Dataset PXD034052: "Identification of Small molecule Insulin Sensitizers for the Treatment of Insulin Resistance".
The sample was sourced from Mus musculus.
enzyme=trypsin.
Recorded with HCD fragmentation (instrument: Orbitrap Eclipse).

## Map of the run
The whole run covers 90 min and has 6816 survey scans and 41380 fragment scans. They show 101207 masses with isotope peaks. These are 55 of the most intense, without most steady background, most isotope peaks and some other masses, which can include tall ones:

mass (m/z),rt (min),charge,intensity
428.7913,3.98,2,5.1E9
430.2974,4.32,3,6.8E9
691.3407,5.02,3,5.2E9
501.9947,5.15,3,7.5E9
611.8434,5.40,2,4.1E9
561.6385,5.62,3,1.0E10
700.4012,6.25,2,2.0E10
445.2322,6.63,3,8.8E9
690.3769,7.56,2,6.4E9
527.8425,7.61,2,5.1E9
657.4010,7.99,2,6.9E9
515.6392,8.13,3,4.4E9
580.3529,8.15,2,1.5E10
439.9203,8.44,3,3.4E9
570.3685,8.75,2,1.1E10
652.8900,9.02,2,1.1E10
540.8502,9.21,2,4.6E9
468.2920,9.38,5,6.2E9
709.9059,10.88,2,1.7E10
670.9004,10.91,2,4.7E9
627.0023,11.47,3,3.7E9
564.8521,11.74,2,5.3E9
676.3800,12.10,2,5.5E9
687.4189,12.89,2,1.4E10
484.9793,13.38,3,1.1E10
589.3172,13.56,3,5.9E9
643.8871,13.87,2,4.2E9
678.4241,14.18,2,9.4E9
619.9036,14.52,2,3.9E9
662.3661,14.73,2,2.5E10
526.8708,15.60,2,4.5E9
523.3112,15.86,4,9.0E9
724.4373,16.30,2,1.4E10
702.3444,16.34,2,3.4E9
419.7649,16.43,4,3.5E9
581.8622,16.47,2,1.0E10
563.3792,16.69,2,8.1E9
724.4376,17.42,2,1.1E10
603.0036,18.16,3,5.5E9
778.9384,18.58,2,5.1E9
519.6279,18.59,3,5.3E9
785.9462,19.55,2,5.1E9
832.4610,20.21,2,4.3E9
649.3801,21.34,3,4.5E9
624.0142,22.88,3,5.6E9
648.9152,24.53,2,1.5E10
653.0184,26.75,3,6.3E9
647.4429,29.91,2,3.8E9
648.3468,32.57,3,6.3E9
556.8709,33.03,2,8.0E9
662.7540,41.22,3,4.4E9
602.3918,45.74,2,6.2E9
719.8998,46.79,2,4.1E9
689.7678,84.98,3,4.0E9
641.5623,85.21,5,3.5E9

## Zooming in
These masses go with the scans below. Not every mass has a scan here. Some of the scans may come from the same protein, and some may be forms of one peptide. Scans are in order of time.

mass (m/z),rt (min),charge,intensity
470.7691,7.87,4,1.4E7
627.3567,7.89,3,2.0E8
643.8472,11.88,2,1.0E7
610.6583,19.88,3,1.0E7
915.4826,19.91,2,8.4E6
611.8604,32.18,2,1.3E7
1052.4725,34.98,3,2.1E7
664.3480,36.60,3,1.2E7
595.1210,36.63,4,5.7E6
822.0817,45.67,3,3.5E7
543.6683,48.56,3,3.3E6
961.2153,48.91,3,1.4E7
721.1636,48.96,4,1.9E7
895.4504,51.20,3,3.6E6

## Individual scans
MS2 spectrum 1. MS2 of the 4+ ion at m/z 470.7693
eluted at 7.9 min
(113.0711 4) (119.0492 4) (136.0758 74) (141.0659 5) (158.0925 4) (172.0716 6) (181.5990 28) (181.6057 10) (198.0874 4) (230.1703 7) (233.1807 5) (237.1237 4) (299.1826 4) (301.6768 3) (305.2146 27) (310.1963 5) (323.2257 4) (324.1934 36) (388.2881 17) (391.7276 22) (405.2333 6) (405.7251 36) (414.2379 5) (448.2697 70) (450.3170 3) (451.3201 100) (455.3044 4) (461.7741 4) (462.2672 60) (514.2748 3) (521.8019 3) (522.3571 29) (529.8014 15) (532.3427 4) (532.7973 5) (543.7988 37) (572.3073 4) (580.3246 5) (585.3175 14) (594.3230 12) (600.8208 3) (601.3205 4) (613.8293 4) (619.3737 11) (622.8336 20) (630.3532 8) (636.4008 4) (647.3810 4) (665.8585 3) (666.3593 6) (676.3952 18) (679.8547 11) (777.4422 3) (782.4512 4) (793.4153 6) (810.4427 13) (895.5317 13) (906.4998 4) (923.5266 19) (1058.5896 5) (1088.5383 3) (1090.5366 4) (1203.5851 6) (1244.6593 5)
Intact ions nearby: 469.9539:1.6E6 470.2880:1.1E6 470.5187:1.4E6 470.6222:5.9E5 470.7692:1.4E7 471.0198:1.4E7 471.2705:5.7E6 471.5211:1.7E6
Matches:
  [+304.2071]-RGEYIYTGNAK[+304.2071]: 0.99
From: Retinoblastoma-binding protein 5 (Rbbp5, Q8BX09)
Fragment assignments:
- imm(Y), 136.0758
- internal-GN, 172.0716
- whole tag, 305.2146
- b3++, 324.1934
- b4++, 405.7251
- y1, 451.3201
- b5++, 462.2672
- y2, 522.3571
- b6++, 543.7988
- b7-H2O++, 585.3175
- b7++, 594.3230
- b8-H2O++, 613.8293
- b8++, 622.8336
- b3-NH3, 630.3532
- y3, 636.4008
- b3, 647.3810
- y4-NH3, 676.3952
- b9++, 679.8547
- y5-NH3, 777.4422
- a4, 782.4512
- b4-NH3, 793.4153
- b4, 810.4427
- a5, 895.5317
- b5-NH3, 906.4998
- b5, 923.5266
- b8, 1244.6593

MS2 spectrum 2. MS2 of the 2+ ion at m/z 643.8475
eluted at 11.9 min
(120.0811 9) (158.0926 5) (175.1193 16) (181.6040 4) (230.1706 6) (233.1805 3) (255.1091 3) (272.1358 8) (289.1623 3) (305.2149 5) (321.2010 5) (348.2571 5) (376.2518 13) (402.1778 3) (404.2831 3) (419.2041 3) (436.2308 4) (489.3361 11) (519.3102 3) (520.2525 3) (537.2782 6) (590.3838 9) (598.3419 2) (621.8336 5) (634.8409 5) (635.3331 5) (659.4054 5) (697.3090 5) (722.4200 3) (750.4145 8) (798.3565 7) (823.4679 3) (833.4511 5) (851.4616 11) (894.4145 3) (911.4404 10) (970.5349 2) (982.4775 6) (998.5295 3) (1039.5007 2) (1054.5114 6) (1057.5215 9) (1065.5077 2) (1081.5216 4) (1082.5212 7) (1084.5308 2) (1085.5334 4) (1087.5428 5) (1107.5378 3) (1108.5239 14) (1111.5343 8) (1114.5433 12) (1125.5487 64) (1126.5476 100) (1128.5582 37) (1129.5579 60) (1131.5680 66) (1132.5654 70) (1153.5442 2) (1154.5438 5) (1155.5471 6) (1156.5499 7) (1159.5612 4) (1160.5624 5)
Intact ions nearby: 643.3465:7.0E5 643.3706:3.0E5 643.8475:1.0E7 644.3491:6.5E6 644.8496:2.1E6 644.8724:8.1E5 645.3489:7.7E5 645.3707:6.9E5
Matches:
  [+304.2071]-ALTC[+57.0215]TFNR: 0.99
From: Retinoblastoma-binding protein 5 (Rbbp5, Q8BX09)
Fragment assignments:
- imm(F), 120.0811
- y1-NH3, 158.0926
- y1, 175.1193
- y2-NH3, 272.1358
- y2, 289.1623
- whole tag, 305.2149
- a1, 348.2571
- b1, 376.2518
- y3-NH3, 419.2041
- y3, 436.2308
- b2, 489.3361
- y4-NH3, 520.2525
- y4, 537.2782
- b3, 590.3838
- p-H2O++, 634.8409
- p-NH3++, 635.3331
- y5, 697.3090
- a4, 722.4200
- b4, 750.4145
- y6, 798.3565
- a5, 823.4679
- b5-H2O, 833.4511
- b5, 851.4616
- y7-NH3, 894.4145
- y7, 911.4404
- a6, 970.5349
- b6, 998.5295

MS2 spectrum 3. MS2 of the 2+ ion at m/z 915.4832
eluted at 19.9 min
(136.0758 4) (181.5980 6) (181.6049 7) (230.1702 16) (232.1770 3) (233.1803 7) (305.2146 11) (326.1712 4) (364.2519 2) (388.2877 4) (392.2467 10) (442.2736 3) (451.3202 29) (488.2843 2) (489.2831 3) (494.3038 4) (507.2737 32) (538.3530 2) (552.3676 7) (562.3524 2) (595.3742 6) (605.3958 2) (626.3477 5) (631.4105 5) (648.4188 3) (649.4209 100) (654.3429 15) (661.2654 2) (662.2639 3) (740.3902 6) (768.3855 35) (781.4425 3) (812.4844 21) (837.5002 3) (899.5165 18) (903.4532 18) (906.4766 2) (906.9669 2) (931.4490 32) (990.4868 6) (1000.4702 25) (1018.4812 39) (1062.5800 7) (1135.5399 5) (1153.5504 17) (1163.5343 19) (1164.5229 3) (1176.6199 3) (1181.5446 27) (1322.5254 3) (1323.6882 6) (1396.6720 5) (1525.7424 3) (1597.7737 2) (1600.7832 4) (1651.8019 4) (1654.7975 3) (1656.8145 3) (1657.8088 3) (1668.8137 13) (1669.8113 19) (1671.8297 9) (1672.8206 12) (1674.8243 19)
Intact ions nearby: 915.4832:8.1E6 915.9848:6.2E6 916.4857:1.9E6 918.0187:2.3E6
Matches:
  [+304.2071]-SDFNYSYPTK[+304.2071]: 0.99
From: Sodium-coupled neutral amino acid symporter 2 (Slc38a2, Q8CFE6)
Fragment assignments:
- imm(Y), 136.0758
- whole tag, 305.2146
- a1, 364.2519
- b1, 392.2467
- y1, 451.3202
- b2, 507.2737
- y2, 552.3676
- a3, 626.3477
- y3-H2O, 631.4105
- y3, 649.4209
- b3, 654.3429
- a4, 740.3902
- b4, 768.3855
- y4, 812.4844
- y5, 899.5165
- a5, 903.4532
- p-H2O++, 906.4766
- p-NH3++, 906.9669
- b5, 931.4490
- a6, 990.4868
- b6-H2O, 1000.4702
- b6, 1018.4812
- y6, 1062.5800
- a7, 1153.5504
- b7-H2O, 1163.5343
- b7-NH3, 1164.5229
- y7, 1176.6199
- b7, 1181.5446
- y8, 1323.6882

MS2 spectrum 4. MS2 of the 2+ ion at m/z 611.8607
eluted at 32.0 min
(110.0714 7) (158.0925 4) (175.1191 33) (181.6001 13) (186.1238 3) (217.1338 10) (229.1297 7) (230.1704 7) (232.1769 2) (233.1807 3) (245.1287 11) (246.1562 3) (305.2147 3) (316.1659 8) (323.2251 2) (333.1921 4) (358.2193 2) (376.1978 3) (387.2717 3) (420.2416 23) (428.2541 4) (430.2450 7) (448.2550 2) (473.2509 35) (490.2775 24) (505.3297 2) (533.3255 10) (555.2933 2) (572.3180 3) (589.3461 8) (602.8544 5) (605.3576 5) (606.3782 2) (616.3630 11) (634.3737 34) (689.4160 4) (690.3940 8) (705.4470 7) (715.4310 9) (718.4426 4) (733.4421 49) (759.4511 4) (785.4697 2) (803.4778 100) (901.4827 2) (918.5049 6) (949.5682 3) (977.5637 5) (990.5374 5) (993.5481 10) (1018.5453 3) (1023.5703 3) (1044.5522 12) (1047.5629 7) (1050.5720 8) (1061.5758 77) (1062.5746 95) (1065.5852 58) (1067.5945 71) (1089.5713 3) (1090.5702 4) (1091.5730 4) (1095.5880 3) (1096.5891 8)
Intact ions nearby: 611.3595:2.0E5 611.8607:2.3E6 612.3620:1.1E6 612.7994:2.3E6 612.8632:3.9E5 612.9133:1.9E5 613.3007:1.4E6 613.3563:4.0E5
Matches:
  [+304.2071]-DLTVPFAR: 0.99
From: Histidine--tRNA ligase, cytoplasmic (Hars1, Q61035) (or a close relative)
Fragment assignments:
- y1-NH3, 158.0925
- y1, 175.1191
- internal-PF-CO, 217.1338
- y2-NH3, 229.1297
- internal-PF, 245.1287
- y2, 246.1562
- whole tag, 305.2147
- internal-PFA, 316.1659
- y3-NH3, 376.1978
- b1, 420.2416
- y4-NH3, 473.2509
- y4, 490.2775
- a2, 505.3297
- b2, 533.3255
- y5-NH3, 572.3180
- y5, 589.3461
- p-H2O++, 602.8544
- a3, 606.3782
- b3-H2O, 616.3630
- b3, 634.3737
- y6, 690.3940
- a4, 705.4470
- b4-H2O, 715.4310
- b4, 733.4421
- y7-H2O, 785.4697
- y7, 803.4778
- a6, 949.5682
- b6, 977.5637

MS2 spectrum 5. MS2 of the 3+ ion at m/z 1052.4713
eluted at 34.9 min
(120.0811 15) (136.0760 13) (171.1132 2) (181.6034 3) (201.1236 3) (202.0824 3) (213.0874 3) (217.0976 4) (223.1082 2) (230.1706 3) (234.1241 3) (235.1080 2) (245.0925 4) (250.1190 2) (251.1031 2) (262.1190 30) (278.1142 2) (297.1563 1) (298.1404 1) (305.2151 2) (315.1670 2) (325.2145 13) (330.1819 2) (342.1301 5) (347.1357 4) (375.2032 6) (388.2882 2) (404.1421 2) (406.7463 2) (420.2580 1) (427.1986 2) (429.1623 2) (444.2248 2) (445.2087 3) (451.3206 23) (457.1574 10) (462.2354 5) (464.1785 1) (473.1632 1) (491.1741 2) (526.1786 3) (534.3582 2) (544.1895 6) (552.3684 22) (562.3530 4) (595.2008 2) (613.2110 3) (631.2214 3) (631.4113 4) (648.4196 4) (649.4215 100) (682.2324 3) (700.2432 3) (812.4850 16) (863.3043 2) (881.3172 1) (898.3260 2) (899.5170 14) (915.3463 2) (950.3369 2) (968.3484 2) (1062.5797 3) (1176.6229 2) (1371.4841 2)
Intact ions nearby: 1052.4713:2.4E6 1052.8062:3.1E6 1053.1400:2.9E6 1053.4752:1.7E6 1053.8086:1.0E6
Against scan 3, the neutral mass is about 1325.44 Da heavier. Shared peaks include scan 3's y1, y2, y3, y4, y5, y6 and y7.
Matches:
  FNISPDEDSSSYSSNSDFNYSYPTK[+304.2071]: 0.90
From: Sodium-coupled neutral amino acid symporter 2 (Slc38a2, Q8CFE6)
Fragment assignments:
- imm(F), 120.0811
- imm(Y), 136.0760
- internal-IS, 201.1236
- internal-SN, 202.0824
- internal-PD, 213.0874
- internal-SY-CO, 223.1082
- a2, 234.1241
- b2-NH3, 245.0925
- internal-NY-CO, 250.1190
- internal-SY, 251.1031
- b2, 262.1190
- internal-NY, 278.1142
- internal-NIS-H2O, 297.1563
- whole tag, 305.2151
- internal-NIS, 315.1670
- y3++, 325.2145
- internal-PDE, 342.1301
- b3, 375.2032
- internal-SNSD, 404.1421
- y4++, 406.7463
- internal-SPDE, 429.1623
- b4-H2O, 444.2248
- b4-NH3, 445.2087
- y1, 451.3206
- internal-PDED, 457.1574
- b4, 462.2354
- internal-NSDF, 464.1785
- y2-H2O, 534.3582
- internal-PDEDS, 544.1895
- y2, 552.3684
- internal-PDEDSS, 631.2214
- y3-H2O, 631.4113
- y3, 649.4215
- y4, 812.4850
- y5, 899.5170
- y6, 1062.5797
- y7, 1176.6229

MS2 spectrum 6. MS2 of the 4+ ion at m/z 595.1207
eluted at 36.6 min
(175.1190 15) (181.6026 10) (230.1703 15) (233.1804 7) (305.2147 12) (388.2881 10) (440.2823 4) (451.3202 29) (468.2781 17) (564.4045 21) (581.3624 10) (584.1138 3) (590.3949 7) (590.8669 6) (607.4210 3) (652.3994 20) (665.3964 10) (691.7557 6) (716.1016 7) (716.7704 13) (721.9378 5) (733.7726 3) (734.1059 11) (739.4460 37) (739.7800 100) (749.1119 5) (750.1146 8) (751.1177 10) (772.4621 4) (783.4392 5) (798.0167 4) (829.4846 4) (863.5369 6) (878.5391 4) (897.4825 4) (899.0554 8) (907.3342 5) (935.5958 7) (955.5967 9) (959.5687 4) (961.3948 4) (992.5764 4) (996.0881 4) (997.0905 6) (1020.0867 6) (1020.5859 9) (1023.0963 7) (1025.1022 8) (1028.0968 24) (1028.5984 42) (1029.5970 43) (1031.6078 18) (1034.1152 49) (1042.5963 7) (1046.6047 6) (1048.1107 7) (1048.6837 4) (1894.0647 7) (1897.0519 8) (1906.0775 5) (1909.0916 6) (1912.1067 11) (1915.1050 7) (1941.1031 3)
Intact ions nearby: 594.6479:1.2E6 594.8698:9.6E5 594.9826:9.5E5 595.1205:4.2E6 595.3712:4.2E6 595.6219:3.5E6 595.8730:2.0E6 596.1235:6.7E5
Matches:
  [+304.2071]-YLAMNK[+304.2071]LTNIK[+304.2071]R: 0.99
From: Histidine--tRNA ligase, cytoplasmic (Hars1, Q61035)
Fragment assignments:
- y1, 175.1190
- whole tag, 305.2147
- a1, 440.2823
- b1, 468.2781
- b2, 581.3624
- y2-NH3, 590.3949
- p-NH3++++, 590.8669
- y2, 607.4210
- b3, 652.3994
- b6++, 665.3964
- b7++, 721.9378
- b8++, 772.4621
- b4, 783.4392
- y8++, 798.0167
- b9++, 829.4846
- y9++, 863.5369
- b5, 897.4825
- y10++, 899.0554
- y5, 935.5958
- y11++, 955.5967
- y6, 1048.6837

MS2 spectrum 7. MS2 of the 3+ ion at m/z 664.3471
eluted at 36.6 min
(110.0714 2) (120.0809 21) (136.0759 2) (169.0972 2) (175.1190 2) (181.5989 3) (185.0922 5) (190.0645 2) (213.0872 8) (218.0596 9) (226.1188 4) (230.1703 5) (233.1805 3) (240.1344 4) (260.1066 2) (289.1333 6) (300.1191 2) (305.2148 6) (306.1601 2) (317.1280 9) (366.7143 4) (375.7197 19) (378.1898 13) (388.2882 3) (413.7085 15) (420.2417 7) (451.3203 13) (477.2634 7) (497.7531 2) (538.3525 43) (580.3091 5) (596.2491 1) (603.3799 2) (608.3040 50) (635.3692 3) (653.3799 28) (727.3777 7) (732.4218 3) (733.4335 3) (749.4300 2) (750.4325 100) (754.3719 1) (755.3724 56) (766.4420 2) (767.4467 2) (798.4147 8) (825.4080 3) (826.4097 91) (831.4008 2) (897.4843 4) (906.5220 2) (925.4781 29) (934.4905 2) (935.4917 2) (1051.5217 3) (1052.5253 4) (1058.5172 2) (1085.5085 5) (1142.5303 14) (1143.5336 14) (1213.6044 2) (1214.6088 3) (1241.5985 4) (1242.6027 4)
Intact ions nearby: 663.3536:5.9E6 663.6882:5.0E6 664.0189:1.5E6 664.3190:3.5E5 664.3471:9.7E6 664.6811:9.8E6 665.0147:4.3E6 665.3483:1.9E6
Matches:
  [+304.2071]-DGMFAVC[+57.0215]GVPDSK[+304.2071]: 0.99
From: Histidine--tRNA ligase, cytoplasmic (Hars1, Q61035)
Fragment assignments:
- imm(F), 120.0809
- internal-PD-CO, 185.0922
- internal-C[+57.0215]G-CO, 190.0645
- internal-PD, 213.0872
- internal-C[+57.0215]G, 218.0596
- internal-VC[+57.0215], 260.1066
- internal-PDS, 300.1191
- whole tag, 305.2148
- internal-VC[+57.0215]G, 317.1280
- y4-H2O++, 366.7143
- y4++, 375.7197
- b1, 420.2417
- y1, 451.3203
- b2, 477.2634
- y2, 538.3525
- a3, 580.3091
- b3, 608.3040
- y3-H2O, 635.3692
- y3, 653.3799
- a4, 727.3777
- y4-H2O, 732.4218
- y4, 750.4325
- b4, 755.3724
- a5, 798.4147
- b5, 826.4097
- a6, 897.4843
- y6, 906.5220
- b6, 925.4781
- b7, 1085.5085
- b8, 1142.5303
- b8 isotope, 1143.5336
- a9, 1213.6044
- a9 isotope, 1214.6088
- b9, 1241.5985
- b9 isotope, 1242.6027

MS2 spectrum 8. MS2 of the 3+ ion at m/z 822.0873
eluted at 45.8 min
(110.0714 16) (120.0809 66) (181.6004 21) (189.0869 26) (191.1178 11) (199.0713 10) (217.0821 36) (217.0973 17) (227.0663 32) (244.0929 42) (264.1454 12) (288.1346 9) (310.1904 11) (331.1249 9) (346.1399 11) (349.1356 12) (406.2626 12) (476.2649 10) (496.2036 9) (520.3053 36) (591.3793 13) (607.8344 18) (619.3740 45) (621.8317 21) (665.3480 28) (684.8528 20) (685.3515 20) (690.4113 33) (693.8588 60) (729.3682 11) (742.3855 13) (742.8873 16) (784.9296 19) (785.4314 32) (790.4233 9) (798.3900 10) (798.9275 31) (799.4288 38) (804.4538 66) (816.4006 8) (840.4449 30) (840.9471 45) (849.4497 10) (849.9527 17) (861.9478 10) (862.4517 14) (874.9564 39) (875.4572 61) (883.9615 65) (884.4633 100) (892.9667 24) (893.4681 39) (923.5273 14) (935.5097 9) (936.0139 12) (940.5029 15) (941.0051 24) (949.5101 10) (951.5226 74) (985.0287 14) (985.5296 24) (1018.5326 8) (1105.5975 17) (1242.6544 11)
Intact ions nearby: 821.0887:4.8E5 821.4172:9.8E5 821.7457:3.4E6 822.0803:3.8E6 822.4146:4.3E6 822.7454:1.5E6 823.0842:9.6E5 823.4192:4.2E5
Matches:
  [+304.2071]-TNVANFPGHSGPITSIAFSEN: 0.99
From: Pre-mRNA-processing factor 19 (Prpf19, Q99KP6)
Fragment assignments:
- imm(H), 110.0714
- imm(F), 120.0809
- internal-TS, 189.0869
- internal-SE-H2O, 199.0713
- internal-SE, 217.0821
- y2-H2O, 244.0929
- y3-H2O, 331.1249
- y3, 349.1356
- b1, 406.2626
- y4, 496.2036
- b2, 520.3053
- a3, 591.3793
- b3, 619.3740
- b9++, 621.8317
- b10++, 665.3480
- b11-H2O++, 684.8528
- b11-NH3++, 685.3515
- b4, 690.4113
- b11++, 693.8588
- b12++, 742.3855
- b12++ isotope, 742.8873
- b13++, 798.9275
- b13++ isotope, 799.4288
- b5, 804.4538
- b14-H2O++, 840.4449
- b14-H2O++ isotope, 840.9471
- b14++, 849.4497
- b14++ isotope, 849.9527
- b15-H2O++, 883.9615
- b15-H2O++ isotope, 884.4633
- b15++, 892.9667
- b15++ isotope, 893.4681
- a6, 923.5273
- b16-H2O++, 940.5029
- b16-H2O++ isotope, 941.0051
- b16++, 949.5101
- b6, 951.5226
- b17++, 985.0287
- b17++ isotope, 985.5296
- b8, 1105.5975
- b9, 1242.6544

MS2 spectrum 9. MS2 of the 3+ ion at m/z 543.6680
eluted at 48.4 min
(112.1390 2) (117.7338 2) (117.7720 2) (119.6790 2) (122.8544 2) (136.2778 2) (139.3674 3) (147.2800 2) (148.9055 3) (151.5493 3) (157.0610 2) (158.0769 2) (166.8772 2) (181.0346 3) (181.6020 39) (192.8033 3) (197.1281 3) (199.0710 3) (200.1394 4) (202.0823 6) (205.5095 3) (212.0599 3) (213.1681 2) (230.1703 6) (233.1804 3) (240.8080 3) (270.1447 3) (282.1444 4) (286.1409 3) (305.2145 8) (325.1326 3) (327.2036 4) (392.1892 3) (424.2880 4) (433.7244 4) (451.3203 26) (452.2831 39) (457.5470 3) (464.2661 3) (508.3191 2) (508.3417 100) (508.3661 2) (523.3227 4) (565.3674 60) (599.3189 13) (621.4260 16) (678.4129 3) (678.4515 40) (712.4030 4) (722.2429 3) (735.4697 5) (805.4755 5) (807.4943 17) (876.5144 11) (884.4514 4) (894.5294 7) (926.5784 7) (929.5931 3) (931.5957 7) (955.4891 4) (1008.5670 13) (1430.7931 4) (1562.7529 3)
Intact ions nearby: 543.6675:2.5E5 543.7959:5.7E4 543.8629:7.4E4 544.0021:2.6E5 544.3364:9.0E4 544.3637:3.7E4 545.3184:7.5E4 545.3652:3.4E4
Matches:
  [+304.2071]-FLLESNLGK[+304.2071]: 0.99
From: Sodium-coupled neutral amino acid symporter 2 (Slc38a2, Q8CFE6)
Fragment assignments:
- internal-SN, 202.0823
- whole tag, 305.2145
- a1, 424.2880
- y1, 451.3203
- b1, 452.2831
- y2, 508.3417
- b2, 565.3674
- y3, 621.4260
- b3, 678.4515
- y4, 735.4697
- y5-NH3, 805.4755
- b4, 807.4943
- b5-H2O, 876.5144
- b5, 894.5294
- b6, 1008.5670

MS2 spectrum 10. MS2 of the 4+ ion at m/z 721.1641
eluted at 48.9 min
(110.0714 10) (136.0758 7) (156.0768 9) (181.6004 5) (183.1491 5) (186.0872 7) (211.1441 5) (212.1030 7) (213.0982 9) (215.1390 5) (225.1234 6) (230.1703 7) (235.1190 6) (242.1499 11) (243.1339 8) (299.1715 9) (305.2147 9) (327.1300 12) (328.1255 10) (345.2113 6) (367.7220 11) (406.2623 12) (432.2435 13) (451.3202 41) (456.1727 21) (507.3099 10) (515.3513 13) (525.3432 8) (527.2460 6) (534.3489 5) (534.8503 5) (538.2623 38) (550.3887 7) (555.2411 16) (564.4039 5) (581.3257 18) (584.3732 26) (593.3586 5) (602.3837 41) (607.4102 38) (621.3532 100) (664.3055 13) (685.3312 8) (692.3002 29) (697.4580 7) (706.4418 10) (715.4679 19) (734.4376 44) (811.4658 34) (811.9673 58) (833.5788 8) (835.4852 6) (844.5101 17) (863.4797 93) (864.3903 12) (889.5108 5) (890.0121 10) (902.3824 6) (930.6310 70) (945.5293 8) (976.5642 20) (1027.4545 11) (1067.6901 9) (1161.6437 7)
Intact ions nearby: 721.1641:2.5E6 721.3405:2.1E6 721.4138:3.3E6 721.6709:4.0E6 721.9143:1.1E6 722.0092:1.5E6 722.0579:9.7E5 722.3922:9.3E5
Matches:
  [+304.2071]-TTNIELQGVPNDEVHPLLGVK[+304.2071]: 0.99
From: Retinoblastoma-binding protein 5 (Rbbp5, Q8BX09)
Fragment assignments:
- imm(H), 110.0714
- internal-PL-CO, 183.1491
- internal-QG, 186.0872
- internal-PL, 211.1441
- internal-PN, 212.1030
- internal-IE-CO, 215.1390
- internal-IE-H2O, 225.1234
- internal-HP, 235.1190
- internal-LQ, 242.1499
- internal-IE, 243.1339
- internal-LQG, 299.1715
- whole tag, 305.2147
- internal-PND, 327.1300
- b1, 406.2623
- y1, 451.3202
- internal-PNDE, 456.1727
- b2, 507.3099
- y7++, 534.3489
- y7++ isotope, 534.8503
- y2, 550.3887
- internal-PNDEV, 555.2411
- a3, 593.3586
- y3, 607.4102
- b3, 621.3532
- internal-PNDEVH, 692.3002
- a4, 706.4418
- b4, 734.4376
- y12++, 811.4658
- y12++ isotope, 811.9673
- y5, 833.5788
- a5, 835.4852
- b5, 863.4797
- y14++, 889.5108
- y14++ isotope, 890.0121
- y6, 930.6310
- b6, 976.5642
- y7, 1067.6901
- b8, 1161.6437

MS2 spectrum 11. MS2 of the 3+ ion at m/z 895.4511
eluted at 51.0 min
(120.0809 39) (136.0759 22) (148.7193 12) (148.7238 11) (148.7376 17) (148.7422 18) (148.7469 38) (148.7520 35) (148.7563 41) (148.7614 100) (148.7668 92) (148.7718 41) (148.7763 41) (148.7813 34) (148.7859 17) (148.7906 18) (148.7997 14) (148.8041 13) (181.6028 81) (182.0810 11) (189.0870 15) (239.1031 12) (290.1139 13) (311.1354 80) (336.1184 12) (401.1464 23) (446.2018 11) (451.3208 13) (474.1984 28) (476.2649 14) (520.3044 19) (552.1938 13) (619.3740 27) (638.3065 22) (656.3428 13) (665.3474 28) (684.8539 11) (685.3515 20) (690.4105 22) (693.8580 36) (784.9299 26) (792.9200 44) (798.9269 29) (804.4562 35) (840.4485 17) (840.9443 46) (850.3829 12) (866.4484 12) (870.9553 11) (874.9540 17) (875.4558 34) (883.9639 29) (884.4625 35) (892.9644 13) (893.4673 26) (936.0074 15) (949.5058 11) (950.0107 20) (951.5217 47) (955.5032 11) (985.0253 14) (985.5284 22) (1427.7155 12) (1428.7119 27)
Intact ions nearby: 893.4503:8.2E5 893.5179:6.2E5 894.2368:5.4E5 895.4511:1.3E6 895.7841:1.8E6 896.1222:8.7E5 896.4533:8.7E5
Compared with scan 8, this peptide measures about 220.09 Da heavier. Shared peaks include that scan's b5, b6, b10++, b11++, b13++, b15++, b16++ and b17++.
Matches:
  [+304.2071]-TNVANFPGHSGPITSIAFSENGY: 0.99
From: Pre-mRNA-processing factor 19 (Prpf19, Q99KP6)
Fragment assignments:
- imm(F), 120.0809
- imm(Y), 136.0759
- y1, 182.0810
- y2, 239.1031
- y3-NH3, 336.1184
- b2, 520.3044
- y5-NH3, 552.1938
- b3, 619.3740
- b10-H2O++, 656.3428
- b10++, 665.3474
- b11-H2O++, 684.8539
- b11-NH3++, 685.3515
- b4, 690.4105
- b11++, 693.8580
- b13++, 798.9269
- b5, 804.4562
- b14-H2O++, 840.4485
- b14-NH3++, 840.9443
- b15-H2O++, 883.9639
- b15-H2O++ isotope, 884.4625
- b15++, 892.9644
- b15++ isotope, 893.4673
- b16++, 949.5058
- b16++ isotope, 950.0107
- b6, 951.5217
- b17++, 985.0253
- b17++ isotope, 985.5284

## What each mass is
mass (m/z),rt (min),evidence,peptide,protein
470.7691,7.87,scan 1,[+304.2071]-RGEYIYTGNAK[+304.2071],Rbbp5
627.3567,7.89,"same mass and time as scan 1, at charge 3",[+304.2071]-RGEYIYTGNAK[+304.2071],Rbbp5
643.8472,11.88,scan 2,[+304.2071]-ALTC[+57.0215]TFNR,Rbbp5
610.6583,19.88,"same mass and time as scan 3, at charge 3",[+304.2071]-SDFNYSYPTK[+304.2071],Slc38a2
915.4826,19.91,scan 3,[+304.2071]-SDFNYSYPTK[+304.2071],Slc38a2
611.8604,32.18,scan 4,[+304.2071]-DLTVPFAR,Hars1 (or a close relative)
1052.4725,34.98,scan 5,FNISPDEDSSSYSSNSDFNYSYPTK[+304.2071],Slc38a2
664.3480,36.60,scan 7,[+304.2071]-DGMFAVC[+57.0215]GVPDSK[+304.2071],Hars1
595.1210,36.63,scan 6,[+304.2071]-YLAMNK[+304.2071]LTNIK[+304.2071]R,Hars1
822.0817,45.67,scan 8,[+304.2071]-TNVANFPGHSGPITSIAFSEN,Prpf19
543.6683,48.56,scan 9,[+304.2071]-FLLESNLGK[+304.2071],Slc38a2
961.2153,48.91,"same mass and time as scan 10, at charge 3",[+304.2071]-TTNIELQGVPNDEVHPLLGVK[+304.2071],Rbbp5
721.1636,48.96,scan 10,[+304.2071]-TTNIELQGVPNDEVHPLLGVK[+304.2071],Rbbp5
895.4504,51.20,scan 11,[+304.2071]-TNVANFPGHSGPITSIAFSENGY,Prpf19

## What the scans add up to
- Scans 1, 2 and 10: 3 peptides of Retinoblastoma-binding protein 5 (Rbbp5, Q8BX09). These scans cover residues 27-34, 162-172 and 454-474 of its 538 residues.
- Scans 3, 5 and 9: 3 peptides of Sodium-coupled neutral amino acid symporter 2 (Slc38a2, Q8CFE6). These scans cover residues 9-33 and 51-59 of its 504 residues.
- Scans 4, 6 and 7: 3 peptides of Histidine--tRNA ligase, cytoplasmic (Hars1, Q61035). These scans cover residues 130-149 and 218-230 of its 509 residues. 1 of the peptides could also come from a close relative.
- Scans 8 and 11: 2 peptides of Pre-mRNA-processing factor 19 (Prpf19, Q99KP6). These scans cover residues 383-405 of its 504 residues.